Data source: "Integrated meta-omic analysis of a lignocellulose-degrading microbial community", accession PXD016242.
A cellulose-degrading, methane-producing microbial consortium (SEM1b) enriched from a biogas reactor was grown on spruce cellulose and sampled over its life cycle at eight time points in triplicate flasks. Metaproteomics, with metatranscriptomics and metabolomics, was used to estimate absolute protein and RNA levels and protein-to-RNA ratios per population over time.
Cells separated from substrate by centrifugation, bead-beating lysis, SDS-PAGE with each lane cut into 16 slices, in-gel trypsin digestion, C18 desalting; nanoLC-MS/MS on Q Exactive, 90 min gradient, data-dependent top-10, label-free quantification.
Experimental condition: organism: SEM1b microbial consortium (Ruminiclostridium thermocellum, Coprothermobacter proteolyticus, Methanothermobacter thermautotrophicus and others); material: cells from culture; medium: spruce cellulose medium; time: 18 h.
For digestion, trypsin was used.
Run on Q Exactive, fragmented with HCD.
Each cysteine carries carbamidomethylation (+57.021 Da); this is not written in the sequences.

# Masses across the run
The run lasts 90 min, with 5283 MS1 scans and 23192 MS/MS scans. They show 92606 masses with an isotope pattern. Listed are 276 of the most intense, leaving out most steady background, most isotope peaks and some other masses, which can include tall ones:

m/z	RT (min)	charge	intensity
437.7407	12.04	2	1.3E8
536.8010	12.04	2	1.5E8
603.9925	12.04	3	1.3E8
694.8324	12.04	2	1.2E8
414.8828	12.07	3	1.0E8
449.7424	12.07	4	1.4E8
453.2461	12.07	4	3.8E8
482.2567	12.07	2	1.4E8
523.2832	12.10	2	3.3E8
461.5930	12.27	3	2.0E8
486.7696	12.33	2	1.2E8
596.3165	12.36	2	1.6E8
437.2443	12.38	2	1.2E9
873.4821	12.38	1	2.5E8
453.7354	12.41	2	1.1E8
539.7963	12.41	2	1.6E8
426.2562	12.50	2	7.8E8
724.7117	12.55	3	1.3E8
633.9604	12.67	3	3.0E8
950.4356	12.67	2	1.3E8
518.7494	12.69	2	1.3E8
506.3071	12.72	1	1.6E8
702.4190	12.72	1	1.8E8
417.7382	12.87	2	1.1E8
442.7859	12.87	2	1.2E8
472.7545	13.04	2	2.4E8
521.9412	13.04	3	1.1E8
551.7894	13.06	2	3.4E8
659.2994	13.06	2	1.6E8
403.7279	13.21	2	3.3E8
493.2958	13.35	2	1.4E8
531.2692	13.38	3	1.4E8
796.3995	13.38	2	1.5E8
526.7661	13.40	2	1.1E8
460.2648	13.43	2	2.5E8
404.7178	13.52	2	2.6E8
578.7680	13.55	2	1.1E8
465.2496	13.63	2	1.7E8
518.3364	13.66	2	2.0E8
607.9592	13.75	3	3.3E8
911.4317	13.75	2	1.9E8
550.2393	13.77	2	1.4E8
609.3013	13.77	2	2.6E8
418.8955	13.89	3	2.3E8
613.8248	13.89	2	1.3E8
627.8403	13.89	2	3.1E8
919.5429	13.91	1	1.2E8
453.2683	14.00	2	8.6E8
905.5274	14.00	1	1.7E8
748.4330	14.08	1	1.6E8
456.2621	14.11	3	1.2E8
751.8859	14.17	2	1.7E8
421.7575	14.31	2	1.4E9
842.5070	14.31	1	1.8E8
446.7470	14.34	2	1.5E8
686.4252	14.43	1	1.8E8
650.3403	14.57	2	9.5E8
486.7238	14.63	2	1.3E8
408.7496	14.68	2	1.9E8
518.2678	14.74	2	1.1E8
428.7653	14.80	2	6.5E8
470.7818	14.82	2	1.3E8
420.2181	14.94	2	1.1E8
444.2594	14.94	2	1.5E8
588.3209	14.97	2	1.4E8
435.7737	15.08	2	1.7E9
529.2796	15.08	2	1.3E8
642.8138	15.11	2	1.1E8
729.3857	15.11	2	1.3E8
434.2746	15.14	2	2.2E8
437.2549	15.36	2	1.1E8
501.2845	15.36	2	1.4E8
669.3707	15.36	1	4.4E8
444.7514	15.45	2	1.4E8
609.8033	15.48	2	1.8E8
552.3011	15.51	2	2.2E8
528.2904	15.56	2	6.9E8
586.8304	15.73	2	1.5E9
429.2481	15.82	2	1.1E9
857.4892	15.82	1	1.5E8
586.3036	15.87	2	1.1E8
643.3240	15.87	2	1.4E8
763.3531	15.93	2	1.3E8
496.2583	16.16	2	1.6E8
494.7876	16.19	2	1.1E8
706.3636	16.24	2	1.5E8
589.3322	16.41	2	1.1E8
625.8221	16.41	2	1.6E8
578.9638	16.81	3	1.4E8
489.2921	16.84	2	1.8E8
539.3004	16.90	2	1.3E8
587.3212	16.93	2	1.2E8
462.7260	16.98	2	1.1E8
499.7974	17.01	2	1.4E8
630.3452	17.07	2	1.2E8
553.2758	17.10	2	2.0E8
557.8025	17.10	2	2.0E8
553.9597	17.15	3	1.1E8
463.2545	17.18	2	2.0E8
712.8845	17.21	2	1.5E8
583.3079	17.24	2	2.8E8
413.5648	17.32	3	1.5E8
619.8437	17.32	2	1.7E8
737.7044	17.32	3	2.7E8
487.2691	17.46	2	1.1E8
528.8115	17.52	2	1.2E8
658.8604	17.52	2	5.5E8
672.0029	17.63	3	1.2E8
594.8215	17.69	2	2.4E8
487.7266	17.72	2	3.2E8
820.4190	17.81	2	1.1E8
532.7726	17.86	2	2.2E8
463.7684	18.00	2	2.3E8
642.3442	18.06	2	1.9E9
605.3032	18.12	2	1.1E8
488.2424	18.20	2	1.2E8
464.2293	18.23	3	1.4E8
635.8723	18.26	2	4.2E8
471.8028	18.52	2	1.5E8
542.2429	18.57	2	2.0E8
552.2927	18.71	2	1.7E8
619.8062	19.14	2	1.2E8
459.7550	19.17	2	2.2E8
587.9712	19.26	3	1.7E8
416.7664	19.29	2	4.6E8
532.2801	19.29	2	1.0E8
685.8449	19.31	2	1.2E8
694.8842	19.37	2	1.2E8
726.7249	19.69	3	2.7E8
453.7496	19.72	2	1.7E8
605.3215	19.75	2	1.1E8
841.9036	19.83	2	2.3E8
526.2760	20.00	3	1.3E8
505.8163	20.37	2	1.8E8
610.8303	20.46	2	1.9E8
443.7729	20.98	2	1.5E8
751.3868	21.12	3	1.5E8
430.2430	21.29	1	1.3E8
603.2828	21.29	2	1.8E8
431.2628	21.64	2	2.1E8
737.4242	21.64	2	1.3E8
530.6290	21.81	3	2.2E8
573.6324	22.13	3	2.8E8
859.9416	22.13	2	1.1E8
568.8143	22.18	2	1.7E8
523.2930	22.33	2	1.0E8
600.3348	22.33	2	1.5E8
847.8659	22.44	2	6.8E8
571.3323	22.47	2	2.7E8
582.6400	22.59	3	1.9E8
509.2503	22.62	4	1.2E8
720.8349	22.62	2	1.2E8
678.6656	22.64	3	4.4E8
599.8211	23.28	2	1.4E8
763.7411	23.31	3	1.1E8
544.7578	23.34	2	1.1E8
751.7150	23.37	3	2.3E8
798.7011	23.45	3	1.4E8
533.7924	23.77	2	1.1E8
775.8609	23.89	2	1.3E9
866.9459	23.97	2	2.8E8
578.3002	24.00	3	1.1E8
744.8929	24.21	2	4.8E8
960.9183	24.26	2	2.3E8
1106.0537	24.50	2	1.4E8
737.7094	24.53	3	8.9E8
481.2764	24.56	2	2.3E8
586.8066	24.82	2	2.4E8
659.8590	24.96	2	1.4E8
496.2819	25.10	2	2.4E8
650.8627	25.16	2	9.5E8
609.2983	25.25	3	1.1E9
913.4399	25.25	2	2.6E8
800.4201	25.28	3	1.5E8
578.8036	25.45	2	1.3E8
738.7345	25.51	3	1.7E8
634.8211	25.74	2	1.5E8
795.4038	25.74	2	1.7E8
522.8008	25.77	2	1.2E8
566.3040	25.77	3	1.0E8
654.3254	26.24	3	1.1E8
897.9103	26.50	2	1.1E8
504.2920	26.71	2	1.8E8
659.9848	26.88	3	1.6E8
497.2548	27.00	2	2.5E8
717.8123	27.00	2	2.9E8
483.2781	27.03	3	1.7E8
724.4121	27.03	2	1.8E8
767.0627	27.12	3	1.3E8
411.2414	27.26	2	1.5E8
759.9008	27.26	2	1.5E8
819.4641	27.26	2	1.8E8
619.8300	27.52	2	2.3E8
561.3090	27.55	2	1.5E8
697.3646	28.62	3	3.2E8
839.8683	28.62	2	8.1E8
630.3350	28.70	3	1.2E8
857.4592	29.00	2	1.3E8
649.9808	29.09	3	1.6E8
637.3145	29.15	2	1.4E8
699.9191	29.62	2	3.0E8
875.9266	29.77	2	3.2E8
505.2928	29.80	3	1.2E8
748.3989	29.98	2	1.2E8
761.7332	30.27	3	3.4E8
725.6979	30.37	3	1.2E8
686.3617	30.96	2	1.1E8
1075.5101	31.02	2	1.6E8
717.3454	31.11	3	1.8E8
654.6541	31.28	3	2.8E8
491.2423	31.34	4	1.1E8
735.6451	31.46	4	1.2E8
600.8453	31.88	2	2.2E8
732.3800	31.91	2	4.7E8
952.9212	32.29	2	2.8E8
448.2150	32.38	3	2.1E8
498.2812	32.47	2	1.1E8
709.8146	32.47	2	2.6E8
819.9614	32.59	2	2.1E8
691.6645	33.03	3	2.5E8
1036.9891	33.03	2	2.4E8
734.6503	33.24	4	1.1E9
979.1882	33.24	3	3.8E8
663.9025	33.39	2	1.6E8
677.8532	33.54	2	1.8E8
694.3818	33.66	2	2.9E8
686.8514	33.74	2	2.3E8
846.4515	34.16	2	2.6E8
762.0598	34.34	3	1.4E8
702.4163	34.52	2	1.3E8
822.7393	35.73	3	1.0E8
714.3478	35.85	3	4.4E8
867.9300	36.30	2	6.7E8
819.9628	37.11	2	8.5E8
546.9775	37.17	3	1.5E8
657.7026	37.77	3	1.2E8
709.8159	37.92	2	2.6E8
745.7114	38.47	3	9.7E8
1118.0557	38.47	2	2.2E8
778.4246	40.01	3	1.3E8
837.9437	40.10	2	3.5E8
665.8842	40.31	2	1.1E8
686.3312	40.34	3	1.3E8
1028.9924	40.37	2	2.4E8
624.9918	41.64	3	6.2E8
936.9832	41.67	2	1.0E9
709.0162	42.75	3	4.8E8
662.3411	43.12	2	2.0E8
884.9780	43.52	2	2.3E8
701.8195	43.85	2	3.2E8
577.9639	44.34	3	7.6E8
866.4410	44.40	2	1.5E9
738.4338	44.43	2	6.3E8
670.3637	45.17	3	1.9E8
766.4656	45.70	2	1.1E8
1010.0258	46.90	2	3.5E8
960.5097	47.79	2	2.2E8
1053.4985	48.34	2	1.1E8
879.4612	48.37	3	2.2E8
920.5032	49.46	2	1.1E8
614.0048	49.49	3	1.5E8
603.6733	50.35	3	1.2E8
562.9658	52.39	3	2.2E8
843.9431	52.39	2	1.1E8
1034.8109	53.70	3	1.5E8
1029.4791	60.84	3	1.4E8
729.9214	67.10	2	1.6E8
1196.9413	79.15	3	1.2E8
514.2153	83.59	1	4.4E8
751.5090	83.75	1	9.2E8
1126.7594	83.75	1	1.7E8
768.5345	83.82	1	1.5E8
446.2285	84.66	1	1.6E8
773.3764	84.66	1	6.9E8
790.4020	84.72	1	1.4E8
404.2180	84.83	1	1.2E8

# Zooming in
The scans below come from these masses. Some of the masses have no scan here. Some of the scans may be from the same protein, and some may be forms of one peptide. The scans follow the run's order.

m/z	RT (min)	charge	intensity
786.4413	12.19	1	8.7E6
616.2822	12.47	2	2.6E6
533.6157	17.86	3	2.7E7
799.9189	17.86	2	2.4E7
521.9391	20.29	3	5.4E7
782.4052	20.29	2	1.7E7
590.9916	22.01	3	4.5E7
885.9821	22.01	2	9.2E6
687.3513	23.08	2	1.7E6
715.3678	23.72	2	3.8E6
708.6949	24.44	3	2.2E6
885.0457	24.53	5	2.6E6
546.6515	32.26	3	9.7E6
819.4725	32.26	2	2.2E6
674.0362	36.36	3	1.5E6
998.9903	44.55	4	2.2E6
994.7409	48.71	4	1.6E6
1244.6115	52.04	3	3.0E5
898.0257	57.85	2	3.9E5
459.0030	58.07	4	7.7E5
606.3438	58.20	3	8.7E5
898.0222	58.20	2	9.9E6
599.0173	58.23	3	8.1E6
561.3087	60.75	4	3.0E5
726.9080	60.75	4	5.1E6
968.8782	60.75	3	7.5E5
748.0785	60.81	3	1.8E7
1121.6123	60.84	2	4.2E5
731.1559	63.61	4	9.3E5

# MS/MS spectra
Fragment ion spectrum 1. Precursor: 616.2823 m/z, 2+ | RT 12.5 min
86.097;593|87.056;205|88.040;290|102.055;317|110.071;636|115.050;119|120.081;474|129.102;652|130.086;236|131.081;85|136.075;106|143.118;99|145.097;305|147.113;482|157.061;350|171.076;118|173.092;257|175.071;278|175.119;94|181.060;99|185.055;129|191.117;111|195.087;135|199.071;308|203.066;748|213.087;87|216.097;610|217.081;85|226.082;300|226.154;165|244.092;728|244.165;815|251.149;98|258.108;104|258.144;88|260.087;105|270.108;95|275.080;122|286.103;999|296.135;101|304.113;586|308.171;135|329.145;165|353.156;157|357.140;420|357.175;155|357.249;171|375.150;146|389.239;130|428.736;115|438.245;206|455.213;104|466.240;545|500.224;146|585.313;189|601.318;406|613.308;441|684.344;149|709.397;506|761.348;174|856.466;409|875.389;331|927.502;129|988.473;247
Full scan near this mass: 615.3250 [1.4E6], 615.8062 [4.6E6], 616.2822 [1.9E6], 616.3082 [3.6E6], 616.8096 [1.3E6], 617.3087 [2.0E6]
Assigned peaks: 147.113 y1, 389.239 y3, 601.318 y5, 761.348 y6, 875.389 y7, 988.473 y8, 244.092 b2, 357.175 b3, 129.102 y1-H2O, 130.086 y1-NH3, 258.144 y2-H2O, 226.082 b2-H2O, 87.056 a1, 216.097 a2, 455.213 internal-PDLE, 86.097 immonium L/I, 88.040 immonium D, 102.055 immonium E
Best hit: NEINCPDLEK (prob. 0.99)
From: Chorismate synthase (aroC, A3DDD8, Acetivibrio thermocellus)
Further peaks fit a co-eluting peptide: SDTAFGTGHLPK/2 at m/z 615.81, with 203.066 b2, 244.165 y2, 304.113 b3, 357.249 y3, 375.150 b4, 709.397 y7, 856.466 y8, 927.502 y9

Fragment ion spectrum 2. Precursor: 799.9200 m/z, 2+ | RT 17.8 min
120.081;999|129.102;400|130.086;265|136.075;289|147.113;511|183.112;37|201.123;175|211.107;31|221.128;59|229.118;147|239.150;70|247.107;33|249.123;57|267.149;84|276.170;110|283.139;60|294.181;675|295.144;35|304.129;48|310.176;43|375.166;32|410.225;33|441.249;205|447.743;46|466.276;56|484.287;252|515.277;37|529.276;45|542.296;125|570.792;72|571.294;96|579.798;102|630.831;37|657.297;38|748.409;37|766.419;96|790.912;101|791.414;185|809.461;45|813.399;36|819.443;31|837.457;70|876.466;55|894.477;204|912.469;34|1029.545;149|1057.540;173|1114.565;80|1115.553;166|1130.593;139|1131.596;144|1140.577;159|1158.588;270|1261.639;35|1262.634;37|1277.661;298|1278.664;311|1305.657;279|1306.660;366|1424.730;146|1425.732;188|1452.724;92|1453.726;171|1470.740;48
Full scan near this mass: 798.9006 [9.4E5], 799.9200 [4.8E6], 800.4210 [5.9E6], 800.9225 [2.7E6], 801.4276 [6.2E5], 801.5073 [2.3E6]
Assigned peaks: 147.113 y1, 294.181 y2, 441.249 y3, 542.296 y4, 1115.553 y10, 229.118 b2, 484.287 b4, 766.419 b7, 837.457 b8, 894.477 b9, 447.743 b9^2, 1057.540 b10, 529.276 b10^2, 1158.588 b11, 579.798 b11^2, 1305.657 b12, 1452.724 b13, 129.102 y1-H2O, 130.086 y1-NH3, 276.170 y2-H2O, 211.107 b2-H2O, 310.176 b3-H2O, 466.276 b4-H2O, 748.409 b7-H2O, 819.443 b8-H2O, 410.225 b8-H2O^2, 876.466 b9-H2O, 1140.577 b11-H2O, 570.792 b11-H2O^2, 201.123 a2, 809.461 a8, 1029.545 a10, 1130.593 a11, 1277.661 a12, 1424.730 a13, 790.912 prec-H2O^2, 221.128 internal-TF-CO, 249.123 internal-TF, 267.149 internal-FF-CO, 283.139 internal-PGQ, 295.144 internal-FF, 120.081 immonium F, 136.075 immonium Y, 571.294 b11-H2O^2+i, 791.414 prec-H2O^2+i, 1131.596 a11+i, 1278.664 a12+i, 1306.660 b12+i, 1425.732 a13+i
Best hit: EVVRPGQAGYTFFK (prob. 0.99)
From: Chorismate synthase (aroC, A3DDD8, Acetivibrio thermocellus)

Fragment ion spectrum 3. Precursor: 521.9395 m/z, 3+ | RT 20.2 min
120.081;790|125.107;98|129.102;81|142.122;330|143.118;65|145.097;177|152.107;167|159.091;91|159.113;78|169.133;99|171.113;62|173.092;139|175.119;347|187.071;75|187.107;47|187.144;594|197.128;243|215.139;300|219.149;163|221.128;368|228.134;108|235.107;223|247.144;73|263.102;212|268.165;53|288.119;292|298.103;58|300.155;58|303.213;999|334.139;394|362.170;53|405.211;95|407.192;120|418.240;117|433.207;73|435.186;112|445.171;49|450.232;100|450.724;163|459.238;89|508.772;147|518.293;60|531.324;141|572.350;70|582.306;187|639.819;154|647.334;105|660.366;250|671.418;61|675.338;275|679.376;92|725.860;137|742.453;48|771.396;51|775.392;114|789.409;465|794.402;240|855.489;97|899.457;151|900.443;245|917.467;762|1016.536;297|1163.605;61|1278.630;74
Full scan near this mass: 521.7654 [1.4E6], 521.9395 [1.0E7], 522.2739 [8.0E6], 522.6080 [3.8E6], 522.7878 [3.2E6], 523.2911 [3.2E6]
Assigned peaks: 175.119 y1, 303.213 y2, 418.240 y3, 531.324 y4, 660.366 y5, 789.409 y6, 917.467 y7, 459.238 y7^2, 1016.536 y8, 508.772 y8^2, 1163.605 y9, 582.306 y9^2, 1278.630 y10, 639.819 y10^2, 675.338 y11^2, 725.860 y12^2, 215.139 b2, 647.334 b6, 775.392 b7, 771.396 y6-H2O, 899.457 y7-H2O, 900.443 y7-NH3, 450.232 y7-H2O^2, 450.724 y7-NH3^2, 197.128 b2-H2O, 268.165 b3-H2O, 187.144 a2, 145.097 internal-TA-CO, 173.092 internal-TA, 187.071 internal-AD, 219.149 internal-FV-CO, 228.134 internal-VQ, 235.107 internal-DF-CO, 247.144 internal-FV, 263.102 internal-DF, 288.119 internal-TAD, 334.139 internal-ADF, 362.170 internal-DFV, 433.207 internal-ADFV, 435.186 internal-TADF, 120.081 immonium F
Best hit: LTADFVQEELDKR (prob. 0.99)
From: Chorismate synthase (aroC, A3DDD8, Acetivibrio thermocellus)

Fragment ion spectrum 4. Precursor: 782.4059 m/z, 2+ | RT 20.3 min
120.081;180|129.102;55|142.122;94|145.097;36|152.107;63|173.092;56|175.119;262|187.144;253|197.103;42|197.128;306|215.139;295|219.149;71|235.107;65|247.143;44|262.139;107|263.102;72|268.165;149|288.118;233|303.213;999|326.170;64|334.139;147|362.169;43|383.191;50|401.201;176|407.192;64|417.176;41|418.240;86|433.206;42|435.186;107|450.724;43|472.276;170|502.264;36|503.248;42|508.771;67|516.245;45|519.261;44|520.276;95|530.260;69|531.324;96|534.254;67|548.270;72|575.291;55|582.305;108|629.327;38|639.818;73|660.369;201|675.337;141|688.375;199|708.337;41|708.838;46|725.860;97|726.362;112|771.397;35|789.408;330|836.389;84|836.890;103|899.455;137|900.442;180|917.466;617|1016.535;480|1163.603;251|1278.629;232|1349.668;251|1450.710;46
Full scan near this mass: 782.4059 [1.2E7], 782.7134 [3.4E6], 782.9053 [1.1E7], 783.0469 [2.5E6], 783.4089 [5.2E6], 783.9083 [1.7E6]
The same neutral mass as scan 3, at another charge and at about the same time. Shared peaks include that scan's y8, y8^2, y9, y9^2, y10, y10^2, y11^2 and y12^2.
Assigned peaks: 175.119 y1, 303.213 y2, 418.240 y3, 531.324 y4, 660.369 y5, 789.408 y6, 917.466 y7, 1016.535 y8, 508.771 y8^2, 1163.603 y9, 582.305 y9^2, 1278.629 y10, 639.818 y10^2, 1349.668 y11, 675.337 y11^2, 1450.710 y12, 725.860 y12^2, 215.139 b2, 401.201 b4, 548.270 b5, 771.397 y6-H2O, 899.455 y7-H2O, 900.442 y7-NH3, 450.724 y7-NH3^2, 197.128 b2-H2O, 268.165 b3-H2O, 383.191 b4-H2O, 530.260 b5-H2O, 629.327 b6-H2O, 187.144 a2, 520.276 a5, 145.097 internal-TA-CO, 173.092 internal-TA, 219.149 internal-FV-CO, 235.107 internal-DF-CO, 247.143 internal-FV, 263.102 internal-DF, 288.118 internal-TAD, 334.139 internal-ADF, 362.169 internal-DFV, 433.206 internal-ADFV, 435.186 internal-TADF, 120.081 immonium F, 726.362 y12^2+i
Best hit: LTADFVQEELDKR (prob. 0.99)
From: Chorismate synthase (aroC, A3DDD8, Acetivibrio thermocellus)

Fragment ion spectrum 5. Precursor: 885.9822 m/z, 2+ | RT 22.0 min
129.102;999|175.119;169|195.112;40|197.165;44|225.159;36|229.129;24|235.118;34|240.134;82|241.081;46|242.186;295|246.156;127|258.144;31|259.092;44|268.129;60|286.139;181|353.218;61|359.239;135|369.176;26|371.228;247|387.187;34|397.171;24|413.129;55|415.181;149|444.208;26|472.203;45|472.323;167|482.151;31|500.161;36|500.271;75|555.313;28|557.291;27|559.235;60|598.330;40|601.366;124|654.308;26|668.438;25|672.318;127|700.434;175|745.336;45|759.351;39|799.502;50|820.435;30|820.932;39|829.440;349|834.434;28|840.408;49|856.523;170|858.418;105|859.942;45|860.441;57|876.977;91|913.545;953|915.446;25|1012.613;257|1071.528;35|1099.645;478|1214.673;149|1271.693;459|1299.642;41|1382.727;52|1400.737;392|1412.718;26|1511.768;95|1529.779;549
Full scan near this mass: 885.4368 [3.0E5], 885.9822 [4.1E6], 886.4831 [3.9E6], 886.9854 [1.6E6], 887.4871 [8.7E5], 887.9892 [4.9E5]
Assigned peaks: 175.119 y1, 246.156 y2, 359.239 y3, 472.323 y4, 601.366 y5, 700.434 y6, 799.502 y7, 856.523 y8, 913.545 y9, 1012.613 y10, 1099.645 y11, 1214.673 y12, 1271.693 y13, 1400.737 y14, 1529.779 y15, 829.440 y16^2, 242.186 b2, 371.228 b3, 500.271 b4, 557.291 b5, 672.318 b6, 759.351 b7, 858.418 b8, 915.446 b9, 1071.528 b11, 1299.642 b13, 1412.718 b14, 229.129 y2-NH3, 1382.727 y14-H2O, 1511.768 y15-H2O, 820.435 y16-H2O^2, 820.932 y16-NH3^2, 225.159 b2-NH3, 353.218 b3-H2O, 654.308 b6-H2O, 840.408 b8-H2O, 876.977 prec-H2O^2, 240.134 internal-KE-H2O, 241.081 internal-EE-H2O, 258.144 internal-KE, 259.092 internal-EE, 369.176 internal-KEE-H2O, 387.187 internal-KEE, 444.208 internal-KEEG
Best hit: IKEEGDSVGGVVEIIAR (prob. 0.99)
From: Chorismate synthase (aroC, A3DDD8, Acetivibrio thermocellus)

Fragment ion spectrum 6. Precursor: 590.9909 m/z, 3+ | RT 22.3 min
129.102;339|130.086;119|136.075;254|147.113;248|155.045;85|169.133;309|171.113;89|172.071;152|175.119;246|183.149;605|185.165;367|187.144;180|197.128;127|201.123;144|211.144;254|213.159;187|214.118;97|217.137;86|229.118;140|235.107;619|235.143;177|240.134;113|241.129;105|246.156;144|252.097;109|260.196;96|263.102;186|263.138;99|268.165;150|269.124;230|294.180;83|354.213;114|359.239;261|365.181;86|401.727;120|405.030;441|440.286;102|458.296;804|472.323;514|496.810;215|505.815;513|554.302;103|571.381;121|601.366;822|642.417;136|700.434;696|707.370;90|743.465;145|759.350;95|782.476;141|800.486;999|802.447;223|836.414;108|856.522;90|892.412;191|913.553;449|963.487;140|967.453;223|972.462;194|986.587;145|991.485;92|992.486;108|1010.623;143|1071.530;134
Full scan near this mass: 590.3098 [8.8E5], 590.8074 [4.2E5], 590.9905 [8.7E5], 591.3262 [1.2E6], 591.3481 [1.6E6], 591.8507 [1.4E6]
Same neutral mass as scan 5, in a different charge state and at about the same time. The peaks in common include that scan's y1, y2, y3, y4, y5, y6, y8 and y9.
Assigned peaks: 175.119 y1, 246.156 y2, 359.239 y3, 472.323 y4, 601.366 y5, 700.434 y6, 856.522 y8, 913.553 y9, 759.350 b7, 972.462 b10, 1071.530 b11, 782.476 y7-NH3, 214.118 internal-VGG
Best hit: IKEEGDSVGGVVEIIAR (prob. 0.99)
From: Chorismate synthase (aroC, A3DDD8, Acetivibrio thermocellus)

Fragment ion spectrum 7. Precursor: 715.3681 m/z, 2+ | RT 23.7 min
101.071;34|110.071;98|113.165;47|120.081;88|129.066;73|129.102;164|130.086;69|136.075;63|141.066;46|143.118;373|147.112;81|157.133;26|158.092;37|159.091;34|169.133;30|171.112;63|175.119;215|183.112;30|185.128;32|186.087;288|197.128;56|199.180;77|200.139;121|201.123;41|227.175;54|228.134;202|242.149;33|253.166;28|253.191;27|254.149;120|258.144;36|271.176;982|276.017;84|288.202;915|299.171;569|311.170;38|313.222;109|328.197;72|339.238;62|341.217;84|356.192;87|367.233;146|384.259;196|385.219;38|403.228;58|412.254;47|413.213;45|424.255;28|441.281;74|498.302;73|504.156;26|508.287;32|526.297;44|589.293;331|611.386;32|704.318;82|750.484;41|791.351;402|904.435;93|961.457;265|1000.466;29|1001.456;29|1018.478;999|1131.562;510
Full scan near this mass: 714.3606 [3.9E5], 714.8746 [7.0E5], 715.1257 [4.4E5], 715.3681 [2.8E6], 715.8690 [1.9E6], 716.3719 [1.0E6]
Assigned peaks: 175.119 y1, 288.202 y2, 403.228 y3, 589.293 y5, 704.318 y6, 791.351 y7, 904.435 y8, 961.457 y9, 1018.478 y10, 1131.562 y11, 129.066 b2, 186.087 b3, 299.171 b4, 412.254 b5, 526.297 b7, 271.176 y2-NH3, 385.219 y3-H2O, 1000.466 y10-H2O, 1001.456 y10-NH3, 508.287 b7-H2O, 101.071 a2, 158.092 a3, 384.259 a5, 498.302 a7, 143.118 internal-GI-CO, 171.112 internal-GI, 183.112 internal-IS-H2O, 199.180 internal-IL-CO, 201.123 internal-IS, 227.175 internal-IL, 228.134 internal-GGI, 258.144 internal-GIS, 341.217 internal-GGIL
Best hit: AGGILGGISN[+0.9840]GEDIR (prob. 0.99)
From: Chorismate synthase (aroC, A3DDD8, Acetivibrio thermocellus)

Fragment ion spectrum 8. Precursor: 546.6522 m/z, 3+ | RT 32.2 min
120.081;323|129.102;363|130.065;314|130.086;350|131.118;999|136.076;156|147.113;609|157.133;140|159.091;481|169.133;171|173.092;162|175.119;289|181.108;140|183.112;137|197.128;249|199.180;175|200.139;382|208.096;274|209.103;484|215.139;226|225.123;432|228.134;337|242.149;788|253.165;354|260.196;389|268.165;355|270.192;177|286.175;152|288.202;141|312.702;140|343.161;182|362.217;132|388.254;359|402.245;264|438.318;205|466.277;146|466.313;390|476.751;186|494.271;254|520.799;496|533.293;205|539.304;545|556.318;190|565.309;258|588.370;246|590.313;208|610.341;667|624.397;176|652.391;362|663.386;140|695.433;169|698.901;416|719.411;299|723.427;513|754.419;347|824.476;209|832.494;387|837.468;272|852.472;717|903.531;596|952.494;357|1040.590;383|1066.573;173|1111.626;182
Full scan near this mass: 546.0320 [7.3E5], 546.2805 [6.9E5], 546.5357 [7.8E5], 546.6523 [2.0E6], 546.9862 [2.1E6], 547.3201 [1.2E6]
Assigned peaks: 147.113 y1, 260.196 y2, 388.254 y4, 588.370 y6, 719.411 y7, 832.494 y8, 903.531 y9, 1040.590 y10, 520.799 y10^2, 1111.626 y11, 556.318 y11^2, 663.386 y13^2, 698.901 y14^2, 242.149 b2, 129.102 y1-H2O, 130.086 y1-NH3, 286.175 y6-NH3^2, 754.419 y15-NH3^2, 225.123 b2-NH3
Best hit: LQATLAHALMSIGAIK (prob. 0.99)
From: Chorismate synthase (aroC, A3DDD8, Acetivibrio thermocellus)

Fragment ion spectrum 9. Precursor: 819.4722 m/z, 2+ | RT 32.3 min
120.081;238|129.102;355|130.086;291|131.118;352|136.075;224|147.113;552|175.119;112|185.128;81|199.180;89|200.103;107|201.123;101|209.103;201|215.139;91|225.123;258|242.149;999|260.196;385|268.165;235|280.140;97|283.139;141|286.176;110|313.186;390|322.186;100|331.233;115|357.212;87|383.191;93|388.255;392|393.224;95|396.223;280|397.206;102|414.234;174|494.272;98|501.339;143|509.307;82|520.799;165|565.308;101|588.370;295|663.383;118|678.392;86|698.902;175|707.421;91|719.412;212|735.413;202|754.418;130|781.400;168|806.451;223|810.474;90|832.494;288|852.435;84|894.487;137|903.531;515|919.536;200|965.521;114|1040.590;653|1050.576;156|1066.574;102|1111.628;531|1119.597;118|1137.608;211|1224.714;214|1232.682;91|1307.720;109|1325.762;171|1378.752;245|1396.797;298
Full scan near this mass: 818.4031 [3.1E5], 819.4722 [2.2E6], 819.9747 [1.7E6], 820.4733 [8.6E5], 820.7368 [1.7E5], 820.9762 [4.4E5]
Same neutral mass as scan 8, in a different charge state and at about the same time. Shared peaks include that scan's y7, y8, y9, y10, y10^2, y11, y13^2 and y14^2.
Assigned peaks: 147.113 y1, 260.196 y2, 331.233 y3, 388.255 y4, 501.339 y5, 588.370 y6, 719.412 y7, 832.494 y8, 903.531 y9, 1040.590 y10, 520.799 y10^2, 1111.628 y11, 1224.714 y12, 1325.762 y13, 663.383 y13^2, 1396.797 y14, 698.902 y14^2, 242.149 b2, 313.186 b3, 414.234 b4, 735.413 b7, 806.451 b8, 919.536 b9, 1050.576 b10, 1137.608 b11, 1307.720 b13, 1378.752 b14, 129.102 y1-H2O, 130.086 y1-NH3, 754.418 y15-NH3^2, 225.123 b2-NH3, 396.223 b4-H2O, 397.206 b4-NH3, 509.307 b5-H2O, 1119.597 b11-H2O, 1232.682 b12-H2O, 707.421 a7, 810.474 prec-H2O^2, 185.128 internal-LA, 200.103 internal-QA, 201.123 internal-SI, 209.103 internal-AH, 215.139 internal-TL, 268.165 internal-ATL-H2O, 280.140 internal-AHA, 286.176 internal-ATL, 322.186 internal-LAH, 357.212 internal-ATLA, 393.224 internal-LAHA
Best hit: LQATLAHALMSIGAIK (prob. 0.99)
From: Chorismate synthase (aroC, A3DDD8, Acetivibrio thermocellus)

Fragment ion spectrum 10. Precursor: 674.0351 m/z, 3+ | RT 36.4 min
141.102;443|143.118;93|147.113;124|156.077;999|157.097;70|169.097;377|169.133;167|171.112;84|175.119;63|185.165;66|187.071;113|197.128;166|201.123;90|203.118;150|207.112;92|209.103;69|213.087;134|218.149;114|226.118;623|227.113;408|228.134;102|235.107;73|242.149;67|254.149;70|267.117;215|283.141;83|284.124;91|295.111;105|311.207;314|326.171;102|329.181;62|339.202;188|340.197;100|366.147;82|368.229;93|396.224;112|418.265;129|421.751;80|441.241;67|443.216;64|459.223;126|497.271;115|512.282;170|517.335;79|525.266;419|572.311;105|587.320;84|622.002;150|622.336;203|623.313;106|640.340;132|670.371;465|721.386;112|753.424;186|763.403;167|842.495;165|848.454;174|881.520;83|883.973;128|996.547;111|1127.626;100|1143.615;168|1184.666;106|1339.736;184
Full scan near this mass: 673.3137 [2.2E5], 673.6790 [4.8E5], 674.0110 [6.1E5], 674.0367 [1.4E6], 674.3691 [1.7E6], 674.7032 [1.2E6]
Assigned peaks: 156.077 y1, 227.113 y2, 340.197 y3, 441.241 y4, 512.282 y5, 640.340 y6, 753.424 y7, 881.520 y8, 996.547 y9, 1143.615 y10, 572.311 y10^2, 1339.736 y12, 670.371 y12^2, 763.403 y14^2, 848.454 y16^2, 883.973 y17^2, 622.002 y18^3, 157.097 b2, 254.149 b3, 209.103 y2-H2O, 622.336 y6-H2O, 623.313 y6-NH3, 226.118 internal-PAG, 228.134 internal-GLG, 242.149 internal-AGL, 284.124 internal-GEP, 326.171 internal-EPV, 339.202 internal-PAGL, 396.224 internal-PAGLG, 459.223 internal-PVFD, 525.266 internal-PAGLGE, 587.320 internal-PVFDK
Best hit: GVPAGLGEPVFDKLQATLAH (prob. 0.99)
From: Chorismate synthase (aroC, A3DDD8, Acetivibrio thermocellus)

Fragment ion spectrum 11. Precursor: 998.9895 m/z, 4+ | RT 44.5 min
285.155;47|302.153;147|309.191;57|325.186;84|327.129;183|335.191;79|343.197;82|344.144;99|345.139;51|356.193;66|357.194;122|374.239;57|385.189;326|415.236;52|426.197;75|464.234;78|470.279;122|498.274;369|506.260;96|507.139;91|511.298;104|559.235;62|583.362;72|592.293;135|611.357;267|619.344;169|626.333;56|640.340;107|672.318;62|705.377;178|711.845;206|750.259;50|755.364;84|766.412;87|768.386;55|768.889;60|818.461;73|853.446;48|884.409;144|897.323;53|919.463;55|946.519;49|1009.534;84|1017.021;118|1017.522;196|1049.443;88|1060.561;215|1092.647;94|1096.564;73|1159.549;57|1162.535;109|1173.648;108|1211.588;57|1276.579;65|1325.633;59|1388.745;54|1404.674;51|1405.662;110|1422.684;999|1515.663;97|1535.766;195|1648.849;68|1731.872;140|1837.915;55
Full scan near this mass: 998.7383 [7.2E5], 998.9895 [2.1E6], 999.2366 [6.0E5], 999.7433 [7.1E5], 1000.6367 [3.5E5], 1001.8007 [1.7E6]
Assigned peaks: 374.239 y3, 511.298 y4, 640.340 y5, 755.364 y6, 884.409 y7, 1096.564 y9, 1211.588 y10, 1325.633 y11, 1422.684 y12, 711.845 y12^2, 1535.766 y13, 768.386 y13^2, 1648.849 y14, 1017.021 y18^2, 343.197 b3, 506.260 b4, 619.344 b5, 766.412 b6, 853.446 b7, 1009.534 b9, 1515.663 b13, 1404.674 y12-H2O, 1405.662 y12-NH3, 325.186 b3-H2O, 302.153 internal-GMI, 327.129 internal-PND, 344.144 internal-DDI, 385.189 internal-PVGM, 415.236 internal-GMII, 426.197 internal-PNDV, 498.274 internal-PVGMI, 507.139 internal-M[+15.9949]EDD, 611.357 internal-PVGMII, 768.889 y13^2+i, 1017.522 y18^2+i
Best hit: DKVYIFSGVM[+15.9949]EDDITTGAPVGMIIPNDVIEDEHINK with an M+2 precursor (prob. 0.98)
From: Chorismate synthase (aroC, A3DDD8, Acetivibrio thermocellus)

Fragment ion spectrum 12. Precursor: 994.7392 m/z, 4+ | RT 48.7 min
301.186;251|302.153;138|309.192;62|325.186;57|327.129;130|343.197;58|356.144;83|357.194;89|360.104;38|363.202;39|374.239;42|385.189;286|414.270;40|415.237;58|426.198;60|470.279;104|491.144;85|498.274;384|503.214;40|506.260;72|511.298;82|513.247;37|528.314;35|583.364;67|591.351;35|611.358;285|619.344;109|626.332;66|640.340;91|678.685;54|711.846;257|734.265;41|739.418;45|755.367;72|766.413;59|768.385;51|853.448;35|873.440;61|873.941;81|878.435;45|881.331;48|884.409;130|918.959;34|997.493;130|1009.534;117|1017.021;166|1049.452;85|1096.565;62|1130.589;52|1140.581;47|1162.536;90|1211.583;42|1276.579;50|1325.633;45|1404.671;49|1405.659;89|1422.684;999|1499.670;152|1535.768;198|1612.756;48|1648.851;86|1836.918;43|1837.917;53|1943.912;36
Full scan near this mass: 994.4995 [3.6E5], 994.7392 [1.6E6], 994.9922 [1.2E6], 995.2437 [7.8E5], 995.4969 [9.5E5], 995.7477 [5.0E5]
Assigned peaks: 374.239 y3, 511.298 y4, 640.340 y5, 755.367 y6, 884.409 y7, 997.493 y8, 1096.565 y9, 1211.583 y10, 1325.633 y11, 1422.684 y12, 711.846 y12^2, 1535.768 y13, 768.385 y13^2, 1648.851 y14, 1836.918 y16, 918.959 y16^2, 1017.021 y18^2, 343.197 b3, 506.260 b4, 619.344 b5, 766.413 b6, 853.448 b7, 1009.534 b9, 1140.581 b10, 1499.670 b13, 1612.756 b14, 1404.671 y12-H2O, 1405.659 y12-NH3, 325.186 b3-H2O, 591.351 a5, 302.153 internal-GMI, 327.129 internal-PND, 360.104 internal-EDD, 385.189 internal-PVGM, 415.237 internal-GMII, 426.198 internal-PNDV, 491.144 internal-MEDD, 498.274 internal-PVGMI, 611.358 internal-PVGMII, 1837.917 y16+i
Best hit: DKVYIFSGVMEDDITTGAPVGMIIPNDVIEDEHINK with an M+1 precursor (prob. 0.99)
From: Chorismate synthase (aroC, A3DDD8, Acetivibrio thermocellus)

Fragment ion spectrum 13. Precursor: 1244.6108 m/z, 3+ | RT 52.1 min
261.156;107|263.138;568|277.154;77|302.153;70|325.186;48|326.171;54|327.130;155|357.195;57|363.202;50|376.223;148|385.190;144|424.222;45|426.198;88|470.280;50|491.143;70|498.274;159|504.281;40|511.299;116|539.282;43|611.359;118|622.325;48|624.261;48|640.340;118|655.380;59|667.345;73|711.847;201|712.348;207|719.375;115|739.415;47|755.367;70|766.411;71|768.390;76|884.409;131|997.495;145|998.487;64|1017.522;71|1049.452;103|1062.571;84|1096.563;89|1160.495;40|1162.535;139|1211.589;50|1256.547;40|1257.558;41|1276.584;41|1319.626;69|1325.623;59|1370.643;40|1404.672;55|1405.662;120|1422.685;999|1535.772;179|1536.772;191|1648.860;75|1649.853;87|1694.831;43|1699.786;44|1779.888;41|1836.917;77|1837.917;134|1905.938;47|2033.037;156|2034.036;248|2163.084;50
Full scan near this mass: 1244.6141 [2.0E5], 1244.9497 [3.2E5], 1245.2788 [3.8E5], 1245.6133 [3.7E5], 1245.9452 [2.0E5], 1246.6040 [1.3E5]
Assigned peaks: 261.156 y2, 511.299 y4, 640.340 y5, 755.367 y6, 884.409 y7, 997.495 y8, 1096.563 y9, 1211.589 y10, 1325.623 y11, 1422.685 y12, 711.847 y12^2, 1535.772 y13, 768.390 y13^2, 1648.860 y14, 1779.888 y15, 1836.917 y16, 2033.037 y18, 263.138 b2, 376.223 b3, 667.345 b6, 766.411 b7, 1256.547 b11, 1699.786 b16, 622.325 y5-H2O, 1404.672 y12-H2O, 1405.662 y12-NH3, 277.154 internal-YI, 302.153 internal-GMI, 325.186 internal-IPN, 327.130 internal-PND, 385.190 internal-PVGM, 424.222 internal-YIF, 426.198 internal-PNDV, 491.143 internal-MEDD, 498.274 internal-PVGMI, 539.282 internal-PNDVI, 611.359 internal-PVGMII, 712.348 y12^2+i, 1257.558 b11+i, 1536.772 y13+i, 1649.853 y14+i, 1837.917 y16+i, 2034.036 y18+i
Best hit: VYIFSGVMEDDITTGAPVGMIIPNDVIEDEHINK (prob. 0.99)
From: Chorismate synthase (aroC, A3DDD8, Acetivibrio thermocellus)

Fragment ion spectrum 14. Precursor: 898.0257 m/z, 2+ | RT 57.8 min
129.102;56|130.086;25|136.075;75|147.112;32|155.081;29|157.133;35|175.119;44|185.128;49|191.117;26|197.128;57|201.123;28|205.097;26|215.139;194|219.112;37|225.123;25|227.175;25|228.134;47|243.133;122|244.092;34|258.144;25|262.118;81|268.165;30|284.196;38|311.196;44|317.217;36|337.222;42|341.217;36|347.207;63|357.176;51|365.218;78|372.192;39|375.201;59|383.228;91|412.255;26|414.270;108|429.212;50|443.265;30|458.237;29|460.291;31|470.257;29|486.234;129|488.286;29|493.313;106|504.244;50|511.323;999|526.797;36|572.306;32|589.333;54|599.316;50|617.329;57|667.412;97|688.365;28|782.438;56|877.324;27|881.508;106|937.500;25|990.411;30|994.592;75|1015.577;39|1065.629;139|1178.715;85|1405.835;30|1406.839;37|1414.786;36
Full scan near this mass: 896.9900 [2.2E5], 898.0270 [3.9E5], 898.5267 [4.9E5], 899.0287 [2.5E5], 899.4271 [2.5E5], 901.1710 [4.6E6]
Assigned peaks: 147.112 y1, 317.217 y3, 414.270 y4, 511.323 y5, 667.412 y7, 782.438 y8, 881.508 y9, 994.592 y10, 1065.629 y11, 1178.715 y12, 1405.835 y15, 243.133 b2, 504.244 b5, 617.329 b6, 129.102 y1-H2O, 130.086 y1-NH3, 225.123 b2-H2O, 372.192 b3-H2O, 429.212 b4-H2O, 486.234 b5-H2O, 599.316 b6-H2O, 215.139 a2, 589.333 a6, 155.081 internal-PG, 157.133 internal-IA-CO, 185.128 internal-IA, 197.128 internal-VP, 205.097 internal-FG, 227.175 internal-LI, 228.134 internal-GGL, 262.118 internal-FGG, 268.165 internal-PGI, 284.196 internal-GLI, 341.217 internal-GGLI, 365.218 internal-PPGI, 375.201 internal-LFGG, 1406.839 y15+i
Best hit: ELFGGLIAIVDGVPPGIK (prob. 0.99)
From: Chorismate synthase (aroC, A3DDD8, Acetivibrio thermocellus)

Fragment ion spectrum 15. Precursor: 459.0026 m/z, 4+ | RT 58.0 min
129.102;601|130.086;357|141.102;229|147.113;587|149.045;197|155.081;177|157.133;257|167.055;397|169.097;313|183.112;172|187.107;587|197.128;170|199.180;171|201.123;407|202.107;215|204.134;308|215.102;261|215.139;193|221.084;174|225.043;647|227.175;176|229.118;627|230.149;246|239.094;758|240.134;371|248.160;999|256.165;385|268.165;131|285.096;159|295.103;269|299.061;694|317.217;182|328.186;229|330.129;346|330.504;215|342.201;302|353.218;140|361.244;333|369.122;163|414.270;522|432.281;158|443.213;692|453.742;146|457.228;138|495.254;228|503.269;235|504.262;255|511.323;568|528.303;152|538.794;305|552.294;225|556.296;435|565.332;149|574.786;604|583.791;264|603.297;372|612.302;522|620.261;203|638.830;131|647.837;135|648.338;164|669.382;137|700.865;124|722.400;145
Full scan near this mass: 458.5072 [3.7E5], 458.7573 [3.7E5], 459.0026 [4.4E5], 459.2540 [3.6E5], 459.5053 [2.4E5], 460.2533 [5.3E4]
Assigned peaks: 147.113 y1, 317.217 y3, 414.270 y4, 511.323 y5, 256.165 y5^2, 552.294 y11^2, 722.400 y15^2, 129.102 y1-H2O, 130.086 y1-NH3, 215.139 a2
Best hit: ELFGGLIAIVDGVPPGIK + a calcium ion in place of two protons (+37.947 Da) (site open) (prob. 0.40); or other (prob. 0.60)
From: Chorismate synthase (aroC, A3DDD8, Acetivibrio thermocellus), if the peptide is right

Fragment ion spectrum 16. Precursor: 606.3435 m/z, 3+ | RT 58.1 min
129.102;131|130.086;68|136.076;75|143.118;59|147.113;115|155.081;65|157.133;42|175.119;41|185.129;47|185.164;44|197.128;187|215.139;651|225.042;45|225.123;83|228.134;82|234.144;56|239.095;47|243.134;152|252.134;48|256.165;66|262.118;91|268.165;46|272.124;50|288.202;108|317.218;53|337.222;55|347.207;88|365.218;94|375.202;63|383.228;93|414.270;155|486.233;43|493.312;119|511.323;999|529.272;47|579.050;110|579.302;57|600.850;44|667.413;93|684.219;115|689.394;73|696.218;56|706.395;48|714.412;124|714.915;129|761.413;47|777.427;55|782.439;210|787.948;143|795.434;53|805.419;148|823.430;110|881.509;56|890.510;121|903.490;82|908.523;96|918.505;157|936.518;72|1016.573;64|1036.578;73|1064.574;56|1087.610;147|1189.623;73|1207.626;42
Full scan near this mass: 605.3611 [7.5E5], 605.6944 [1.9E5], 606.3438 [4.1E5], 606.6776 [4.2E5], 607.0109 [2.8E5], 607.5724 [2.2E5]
Assigned peaks: no assignments
Best hit: unknown

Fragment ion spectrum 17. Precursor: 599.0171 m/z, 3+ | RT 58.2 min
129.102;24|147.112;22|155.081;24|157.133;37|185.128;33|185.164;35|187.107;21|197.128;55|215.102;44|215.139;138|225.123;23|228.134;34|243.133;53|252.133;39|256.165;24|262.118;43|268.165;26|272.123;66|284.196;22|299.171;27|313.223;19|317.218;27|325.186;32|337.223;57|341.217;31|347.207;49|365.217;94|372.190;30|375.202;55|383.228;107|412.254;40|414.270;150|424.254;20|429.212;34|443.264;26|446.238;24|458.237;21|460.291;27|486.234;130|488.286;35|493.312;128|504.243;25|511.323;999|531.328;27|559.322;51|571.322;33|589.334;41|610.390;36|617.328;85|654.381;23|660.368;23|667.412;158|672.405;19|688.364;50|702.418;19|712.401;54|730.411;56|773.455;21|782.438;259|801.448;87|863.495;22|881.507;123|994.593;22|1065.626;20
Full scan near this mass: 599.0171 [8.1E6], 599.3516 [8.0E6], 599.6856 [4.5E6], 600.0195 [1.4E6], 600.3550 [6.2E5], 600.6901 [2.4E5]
The same neutral mass as scan 14, at another charge and at about the same time. Recurring here: scan 14's y3, y4, y5, y7, y8, y9, y10 and y11.
Assigned peaks: 147.112 y1, 317.218 y3, 414.270 y4, 511.323 y5, 256.165 y5^2, 610.390 y6, 667.412 y7, 782.438 y8, 881.507 y9, 994.593 y10, 1065.626 y11, 243.133 b2, 504.243 b5, 617.328 b6, 730.411 b7, 801.448 b8, 129.102 y1-H2O, 863.495 y9-H2O, 225.123 b2-H2O, 372.190 b3-H2O, 429.212 b4-H2O, 486.234 b5-H2O, 712.401 b7-H2O, 215.139 a2, 589.334 a6, 702.418 a7, 773.455 a8, 155.081 internal-PG, 157.133 internal-IA-CO, 185.128 internal-IA, 187.107 internal-VD-CO, 197.128 internal-VP, 215.102 internal-VD, 228.134 internal-GGL, 252.133 internal-PPG, 262.118 internal-FGG, 268.165 internal-PGI, 272.123 internal-VDG, 284.196 internal-GLI, 341.217 internal-GGLI, 365.217 internal-PPGI, 375.202 internal-LFGG
Best hit: ELFGGLIAIVDGVPPGIK (prob. 0.99)
From: Chorismate synthase (aroC, A3DDD8, Acetivibrio thermocellus)

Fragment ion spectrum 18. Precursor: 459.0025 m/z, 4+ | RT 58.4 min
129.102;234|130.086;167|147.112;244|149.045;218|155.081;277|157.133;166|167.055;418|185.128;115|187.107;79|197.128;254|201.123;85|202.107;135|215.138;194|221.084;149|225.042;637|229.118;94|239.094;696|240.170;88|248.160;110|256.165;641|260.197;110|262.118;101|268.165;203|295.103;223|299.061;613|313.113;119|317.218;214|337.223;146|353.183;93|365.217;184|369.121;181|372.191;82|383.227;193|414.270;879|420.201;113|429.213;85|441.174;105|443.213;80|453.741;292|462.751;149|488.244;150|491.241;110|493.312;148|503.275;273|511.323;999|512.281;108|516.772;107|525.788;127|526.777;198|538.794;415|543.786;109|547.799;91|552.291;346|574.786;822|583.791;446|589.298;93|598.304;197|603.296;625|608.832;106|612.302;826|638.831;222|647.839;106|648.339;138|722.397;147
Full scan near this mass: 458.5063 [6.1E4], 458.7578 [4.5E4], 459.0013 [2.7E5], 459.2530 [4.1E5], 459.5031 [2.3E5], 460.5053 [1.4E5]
Assigned peaks: no assignments
Best hit: unassigned

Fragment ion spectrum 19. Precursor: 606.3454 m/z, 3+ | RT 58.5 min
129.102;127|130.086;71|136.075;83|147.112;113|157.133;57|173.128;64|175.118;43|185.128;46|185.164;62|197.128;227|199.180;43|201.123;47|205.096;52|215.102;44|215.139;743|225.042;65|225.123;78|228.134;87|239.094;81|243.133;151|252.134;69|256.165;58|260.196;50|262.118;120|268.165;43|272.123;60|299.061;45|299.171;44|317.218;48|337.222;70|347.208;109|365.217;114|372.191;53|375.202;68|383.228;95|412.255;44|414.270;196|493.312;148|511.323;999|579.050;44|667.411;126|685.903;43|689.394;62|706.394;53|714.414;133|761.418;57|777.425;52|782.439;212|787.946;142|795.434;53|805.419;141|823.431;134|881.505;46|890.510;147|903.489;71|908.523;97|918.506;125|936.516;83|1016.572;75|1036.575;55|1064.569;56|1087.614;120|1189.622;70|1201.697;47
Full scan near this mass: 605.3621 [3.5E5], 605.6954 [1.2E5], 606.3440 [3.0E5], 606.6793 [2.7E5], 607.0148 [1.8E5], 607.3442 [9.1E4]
Assigned peaks: no assignments
Best hit: not identified

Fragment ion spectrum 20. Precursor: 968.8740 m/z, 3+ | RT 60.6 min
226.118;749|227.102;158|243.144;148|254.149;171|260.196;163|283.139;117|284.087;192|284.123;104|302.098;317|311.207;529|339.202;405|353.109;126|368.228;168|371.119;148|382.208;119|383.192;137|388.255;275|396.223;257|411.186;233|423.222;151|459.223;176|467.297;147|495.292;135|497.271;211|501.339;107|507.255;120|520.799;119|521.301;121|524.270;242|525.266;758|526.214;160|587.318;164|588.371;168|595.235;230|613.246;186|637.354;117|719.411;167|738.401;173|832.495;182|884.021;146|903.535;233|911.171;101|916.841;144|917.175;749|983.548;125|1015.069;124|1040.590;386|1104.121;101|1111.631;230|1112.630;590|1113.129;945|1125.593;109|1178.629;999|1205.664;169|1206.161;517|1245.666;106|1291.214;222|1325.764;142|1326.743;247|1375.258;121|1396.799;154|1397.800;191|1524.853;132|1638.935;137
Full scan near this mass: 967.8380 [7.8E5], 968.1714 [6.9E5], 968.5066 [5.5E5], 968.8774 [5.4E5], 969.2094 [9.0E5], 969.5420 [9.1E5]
Relative to scan 10, the neutral mass is about 884.52 Da heavier. Recurring here: that scan's b3. Shifted by that mass: that scan's y1 to 1040.590 (y10 here), y2 to 1111.631 (y11 here), y4 to 1325.764 (y13 here), y5 to 1396.799 (y14 here), y6 to 1524.853 (y15 here).
Assigned peaks: 260.196 y2, 388.255 y4, 501.339 y5, 588.371 y6, 719.411 y7, 832.495 y8, 903.535 y9, 1040.590 y10, 520.799 y10^2, 1111.631 y11, 1325.764 y13, 1396.799 y14, 1524.853 y15, 1112.630 y21^2, 1205.664 y23^2, 916.841 y27^3, 254.149 b3, 382.208 b5, 495.292 b6, 1104.121 y21-NH3^2, 467.297 a6, 226.118 internal-PAG, 284.123 internal-GEP, 339.202 internal-PAGL, 383.192 internal-GEPV, 396.223 internal-PAGLG, 459.223 internal-PVFD, 525.266 internal-PAGLGE, 587.318 internal-PVFDK, 521.301 y10^2+i, 1113.129 y21^2+i, 1397.800 y14+i
Best hit: GVPAGLGEPVFDKLQATLAHALMSIGAIK (prob. 0.99)
From: Chorismate synthase (aroC, A3DDD8, Acetivibrio thermocellus)

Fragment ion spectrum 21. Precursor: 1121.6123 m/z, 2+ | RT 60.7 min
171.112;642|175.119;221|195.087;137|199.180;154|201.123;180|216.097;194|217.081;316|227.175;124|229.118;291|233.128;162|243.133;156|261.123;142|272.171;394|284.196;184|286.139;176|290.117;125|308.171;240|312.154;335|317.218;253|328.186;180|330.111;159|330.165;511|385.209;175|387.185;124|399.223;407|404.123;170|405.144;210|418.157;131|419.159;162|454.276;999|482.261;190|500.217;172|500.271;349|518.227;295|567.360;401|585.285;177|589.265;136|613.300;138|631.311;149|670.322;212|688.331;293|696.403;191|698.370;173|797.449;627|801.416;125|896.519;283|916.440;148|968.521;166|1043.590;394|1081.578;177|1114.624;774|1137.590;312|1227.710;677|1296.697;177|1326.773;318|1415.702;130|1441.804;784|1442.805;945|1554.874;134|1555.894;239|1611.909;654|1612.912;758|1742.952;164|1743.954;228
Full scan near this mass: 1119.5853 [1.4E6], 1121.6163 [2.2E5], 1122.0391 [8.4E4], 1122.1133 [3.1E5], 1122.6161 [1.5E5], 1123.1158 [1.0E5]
Assigned peaks: 317.218 y3, 454.276 y4, 567.360 y5, 696.403 y6, 797.449 y7, 896.519 y8, 1043.590 y9, 1114.624 y10, 1227.710 y11, 1326.773 y12, 1441.804 y13, 1554.874 y14, 1611.909 y15, 1742.952 y16, 171.112 b2, 284.196 b3, 399.223 b4, 500.271 b5, 631.311 b6, 688.331 b7, 801.416 b8, 916.440 b9, 482.261 b5-H2O, 613.300 b6-H2O, 670.322 b7-H2O, 195.087 internal-HG, 201.123 internal-VT, 217.081 internal-DT, 229.118 internal-LD, 243.133 internal-EI, 286.139 internal-GID, 290.117 internal-TMG, 308.171 internal-IHG, 312.154 internal-LDT-H2O, 328.186 internal-VLD, 330.165 internal-LDT, 385.209 internal-GIDV, 405.144 internal-DTMG, 1442.805 y13+i, 1612.912 y15+i, 1743.954 y16+i
Best hit: AVLDTMGIDVIAFVTEIHGIK (prob. 0.99)
From: Chorismate synthase (aroC, A3DDD8, Acetivibrio thermocellus)

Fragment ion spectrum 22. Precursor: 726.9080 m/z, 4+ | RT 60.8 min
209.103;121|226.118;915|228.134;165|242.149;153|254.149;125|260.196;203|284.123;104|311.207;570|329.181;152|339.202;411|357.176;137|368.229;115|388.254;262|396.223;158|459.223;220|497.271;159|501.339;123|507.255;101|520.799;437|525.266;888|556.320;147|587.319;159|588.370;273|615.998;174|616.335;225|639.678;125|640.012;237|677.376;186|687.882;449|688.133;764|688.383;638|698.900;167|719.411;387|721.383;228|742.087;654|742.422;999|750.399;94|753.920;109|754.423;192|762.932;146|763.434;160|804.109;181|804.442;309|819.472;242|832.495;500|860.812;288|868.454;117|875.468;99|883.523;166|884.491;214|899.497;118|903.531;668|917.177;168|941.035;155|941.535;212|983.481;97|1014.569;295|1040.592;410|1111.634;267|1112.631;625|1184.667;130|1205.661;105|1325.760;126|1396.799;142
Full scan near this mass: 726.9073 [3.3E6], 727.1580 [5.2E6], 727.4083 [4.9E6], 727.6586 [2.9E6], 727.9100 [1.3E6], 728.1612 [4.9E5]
The same neutral mass as scan 20, at another charge and at about the same time. Recurring here: scan 20's y9, y10, y10^2, y11, y13, y14, y21^2 and y23^2.
Assigned peaks: 260.196 y2, 388.254 y4, 501.339 y5, 588.370 y6, 719.411 y7, 832.495 y8, 903.531 y9, 1040.592 y10, 520.799 y10^2, 1111.634 y11, 556.320 y11^2, 1325.760 y13, 1396.799 y14, 698.900 y14^2, 762.932 y15^2, 819.472 y16^2, 883.523 y17^2, 941.035 y18^2, 1014.569 y19^2, 1112.631 y21^2, 742.087 y21^3, 1205.661 y23^2, 804.109 y23^3, 860.812 y25^3, 884.491 y26^3, 687.882 y27^4, 254.149 b3, 753.920 y15-H2O^2, 754.423 y15-NH3^2, 209.103 internal-AH, 226.118 internal-PAG, 228.134 internal-GLG, 242.149 internal-LQ, 284.123 internal-GEP, 329.181 internal-SIGA, 339.202 internal-PAGL, 357.176 internal-GLGE, 396.223 internal-PAGLG, 459.223 internal-PVFD, 525.266 internal-PAGLGE, 587.319 internal-PVFDK, 688.133 y27^4+i, 688.383 y27^4+2i, 742.422 y21^3+i, 763.434 y15^2+i, 804.442 y23^3+i, 941.535 y18^2+i
Best hit: GVPAGLGEPVFDKLQATLAHALMSIGAIK (prob. 0.99)
From: Chorismate synthase (aroC, A3DDD8, Acetivibrio thermocellus)

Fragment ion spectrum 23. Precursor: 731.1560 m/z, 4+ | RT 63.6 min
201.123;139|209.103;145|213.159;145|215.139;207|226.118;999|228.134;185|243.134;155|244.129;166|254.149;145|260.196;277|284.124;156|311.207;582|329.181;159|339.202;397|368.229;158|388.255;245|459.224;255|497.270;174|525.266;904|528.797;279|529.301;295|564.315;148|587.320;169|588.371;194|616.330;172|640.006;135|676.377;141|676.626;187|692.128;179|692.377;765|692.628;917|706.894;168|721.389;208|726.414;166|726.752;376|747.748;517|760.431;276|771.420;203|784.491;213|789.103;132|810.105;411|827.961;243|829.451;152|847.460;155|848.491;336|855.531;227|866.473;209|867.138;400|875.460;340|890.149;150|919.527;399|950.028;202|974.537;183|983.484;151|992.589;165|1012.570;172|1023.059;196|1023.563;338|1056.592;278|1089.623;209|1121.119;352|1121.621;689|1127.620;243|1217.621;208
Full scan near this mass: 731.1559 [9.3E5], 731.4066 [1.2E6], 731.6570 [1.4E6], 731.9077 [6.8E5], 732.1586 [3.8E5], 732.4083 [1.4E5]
Against scan 22, the neutral mass is about 16.99 Da heavier. Shared peaks include that scan's b3, y2, y4 and y6. Shifted by that mass, divided by the ion's charge: scan 22's y15^2 to 771.420, y16^2 to 827.961, y19^2 to 1023.059, y21^2 to 1121.119, y21^3 to 747.748.
Assigned peaks: 260.196 y2, 388.255 y4, 588.371 y6, 848.491 y8, 919.527 y9, 1056.592 y10, 528.797 y10^2, 1127.620 y11, 564.315 y11^2, 706.894 y14^2, 771.420 y15^2, 827.961 y16^2, 1023.059 y19^2, 1121.119 y21^2, 747.748 y21^3, 847.460 y24^3, 866.473 y25^3, 890.149 y26^3, 692.128 y27^4, 254.149 b3, 784.491 y8-CH4SO, 855.531 y9-CH4SO, 992.589 y10-CH4SO, 974.537 prec^3, 226.118 internal-PAG, 228.134 internal-GLG, 284.124 internal-GEP, 329.181 internal-SIGA, 339.202 internal-PAGL, 459.224 internal-PVFD, 525.266 internal-PAGLGE, 587.320 internal-PVFDK, 529.301 y10^2+i, 1023.563 y19^2+i, 1121.621 y21^2+i
Best hit: GVPAGLGEPVFDKLQ[+0.9840]ATLAHALM[+15.9949]SIGAIK (prob. 0.85); or other (prob. 0.15)
From: Chorismate synthase (aroC, A3DDD8, Acetivibrio thermocellus)

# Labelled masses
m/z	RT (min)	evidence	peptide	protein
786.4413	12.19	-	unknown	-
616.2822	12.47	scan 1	NEINCPDLEK	aroC
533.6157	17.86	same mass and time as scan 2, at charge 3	EVVRPGQAGYTFFK	aroC
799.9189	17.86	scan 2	EVVRPGQAGYTFFK	aroC
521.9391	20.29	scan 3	LTADFVQEELDKR	aroC
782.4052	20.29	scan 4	LTADFVQEELDKR	aroC
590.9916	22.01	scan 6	IKEEGDSVGGVVEIIAR	aroC
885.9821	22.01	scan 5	IKEEGDSVGGVVEIIAR	aroC
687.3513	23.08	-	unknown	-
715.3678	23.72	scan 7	AGGILGGISN[+0.9840]GEDIR	aroC
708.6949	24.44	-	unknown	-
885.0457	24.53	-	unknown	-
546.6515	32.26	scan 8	LQATLAHALMSIGAIK	aroC
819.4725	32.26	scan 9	LQATLAHALMSIGAIK	aroC
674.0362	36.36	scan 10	GVPAGLGEPVFDKLQATLAH	aroC
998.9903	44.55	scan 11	DKVYIFSGVM[+15.9949]EDDITTGAPVGMIIPNDVIEDEHINK with an M+2 precursor	aroC
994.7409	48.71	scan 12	DKVYIFSGVMEDDITTGAPVGMIIPNDVIEDEHINK with an M+1 precursor	aroC
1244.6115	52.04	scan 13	VYIFSGVMEDDITTGAPVGMIIPNDVIEDEHINK	aroC
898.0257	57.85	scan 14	ELFGGLIAIVDGVPPGIK	aroC
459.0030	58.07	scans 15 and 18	ELFGGLIAIVDGVPPGIK with a calcium ion in place of two protons (+37.947 Da) (unlocalised) (only a guess)	aroC, if the peptide is right
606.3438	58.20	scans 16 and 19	unknown	-
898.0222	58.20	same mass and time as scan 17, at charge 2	ELFGGLIAIVDGVPPGIK	aroC
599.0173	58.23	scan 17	ELFGGLIAIVDGVPPGIK	aroC
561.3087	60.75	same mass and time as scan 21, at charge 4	AVLDTMGIDVIAFVTEIHGIK	aroC
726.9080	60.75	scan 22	GVPAGLGEPVFDKLQATLAHALMSIGAIK	aroC
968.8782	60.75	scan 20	GVPAGLGEPVFDKLQATLAHALMSIGAIK	aroC
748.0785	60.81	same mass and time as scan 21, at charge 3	AVLDTMGIDVIAFVTEIHGIK	aroC
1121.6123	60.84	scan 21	AVLDTMGIDVIAFVTEIHGIK	aroC
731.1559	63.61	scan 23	GVPAGLGEPVFDKLQ[+0.9840]ATLAHALM[+15.9949]SIGAIK	aroC

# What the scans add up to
- Scans 1, 2, 3, 4, 5, 6, 7, 8, 9, 10, 11, 12, 13, 14, 17, 20, 21, 22 and 23: 12 peptides of Chorismate synthase (aroC, A3DDD8, Acetivibrio thermocellus). These scans cover residues 32-62, 77-112, 118-131, 162-182, 199-208, 219-264 and 302-316 of its 394 residues. Scan 15 may belong here too.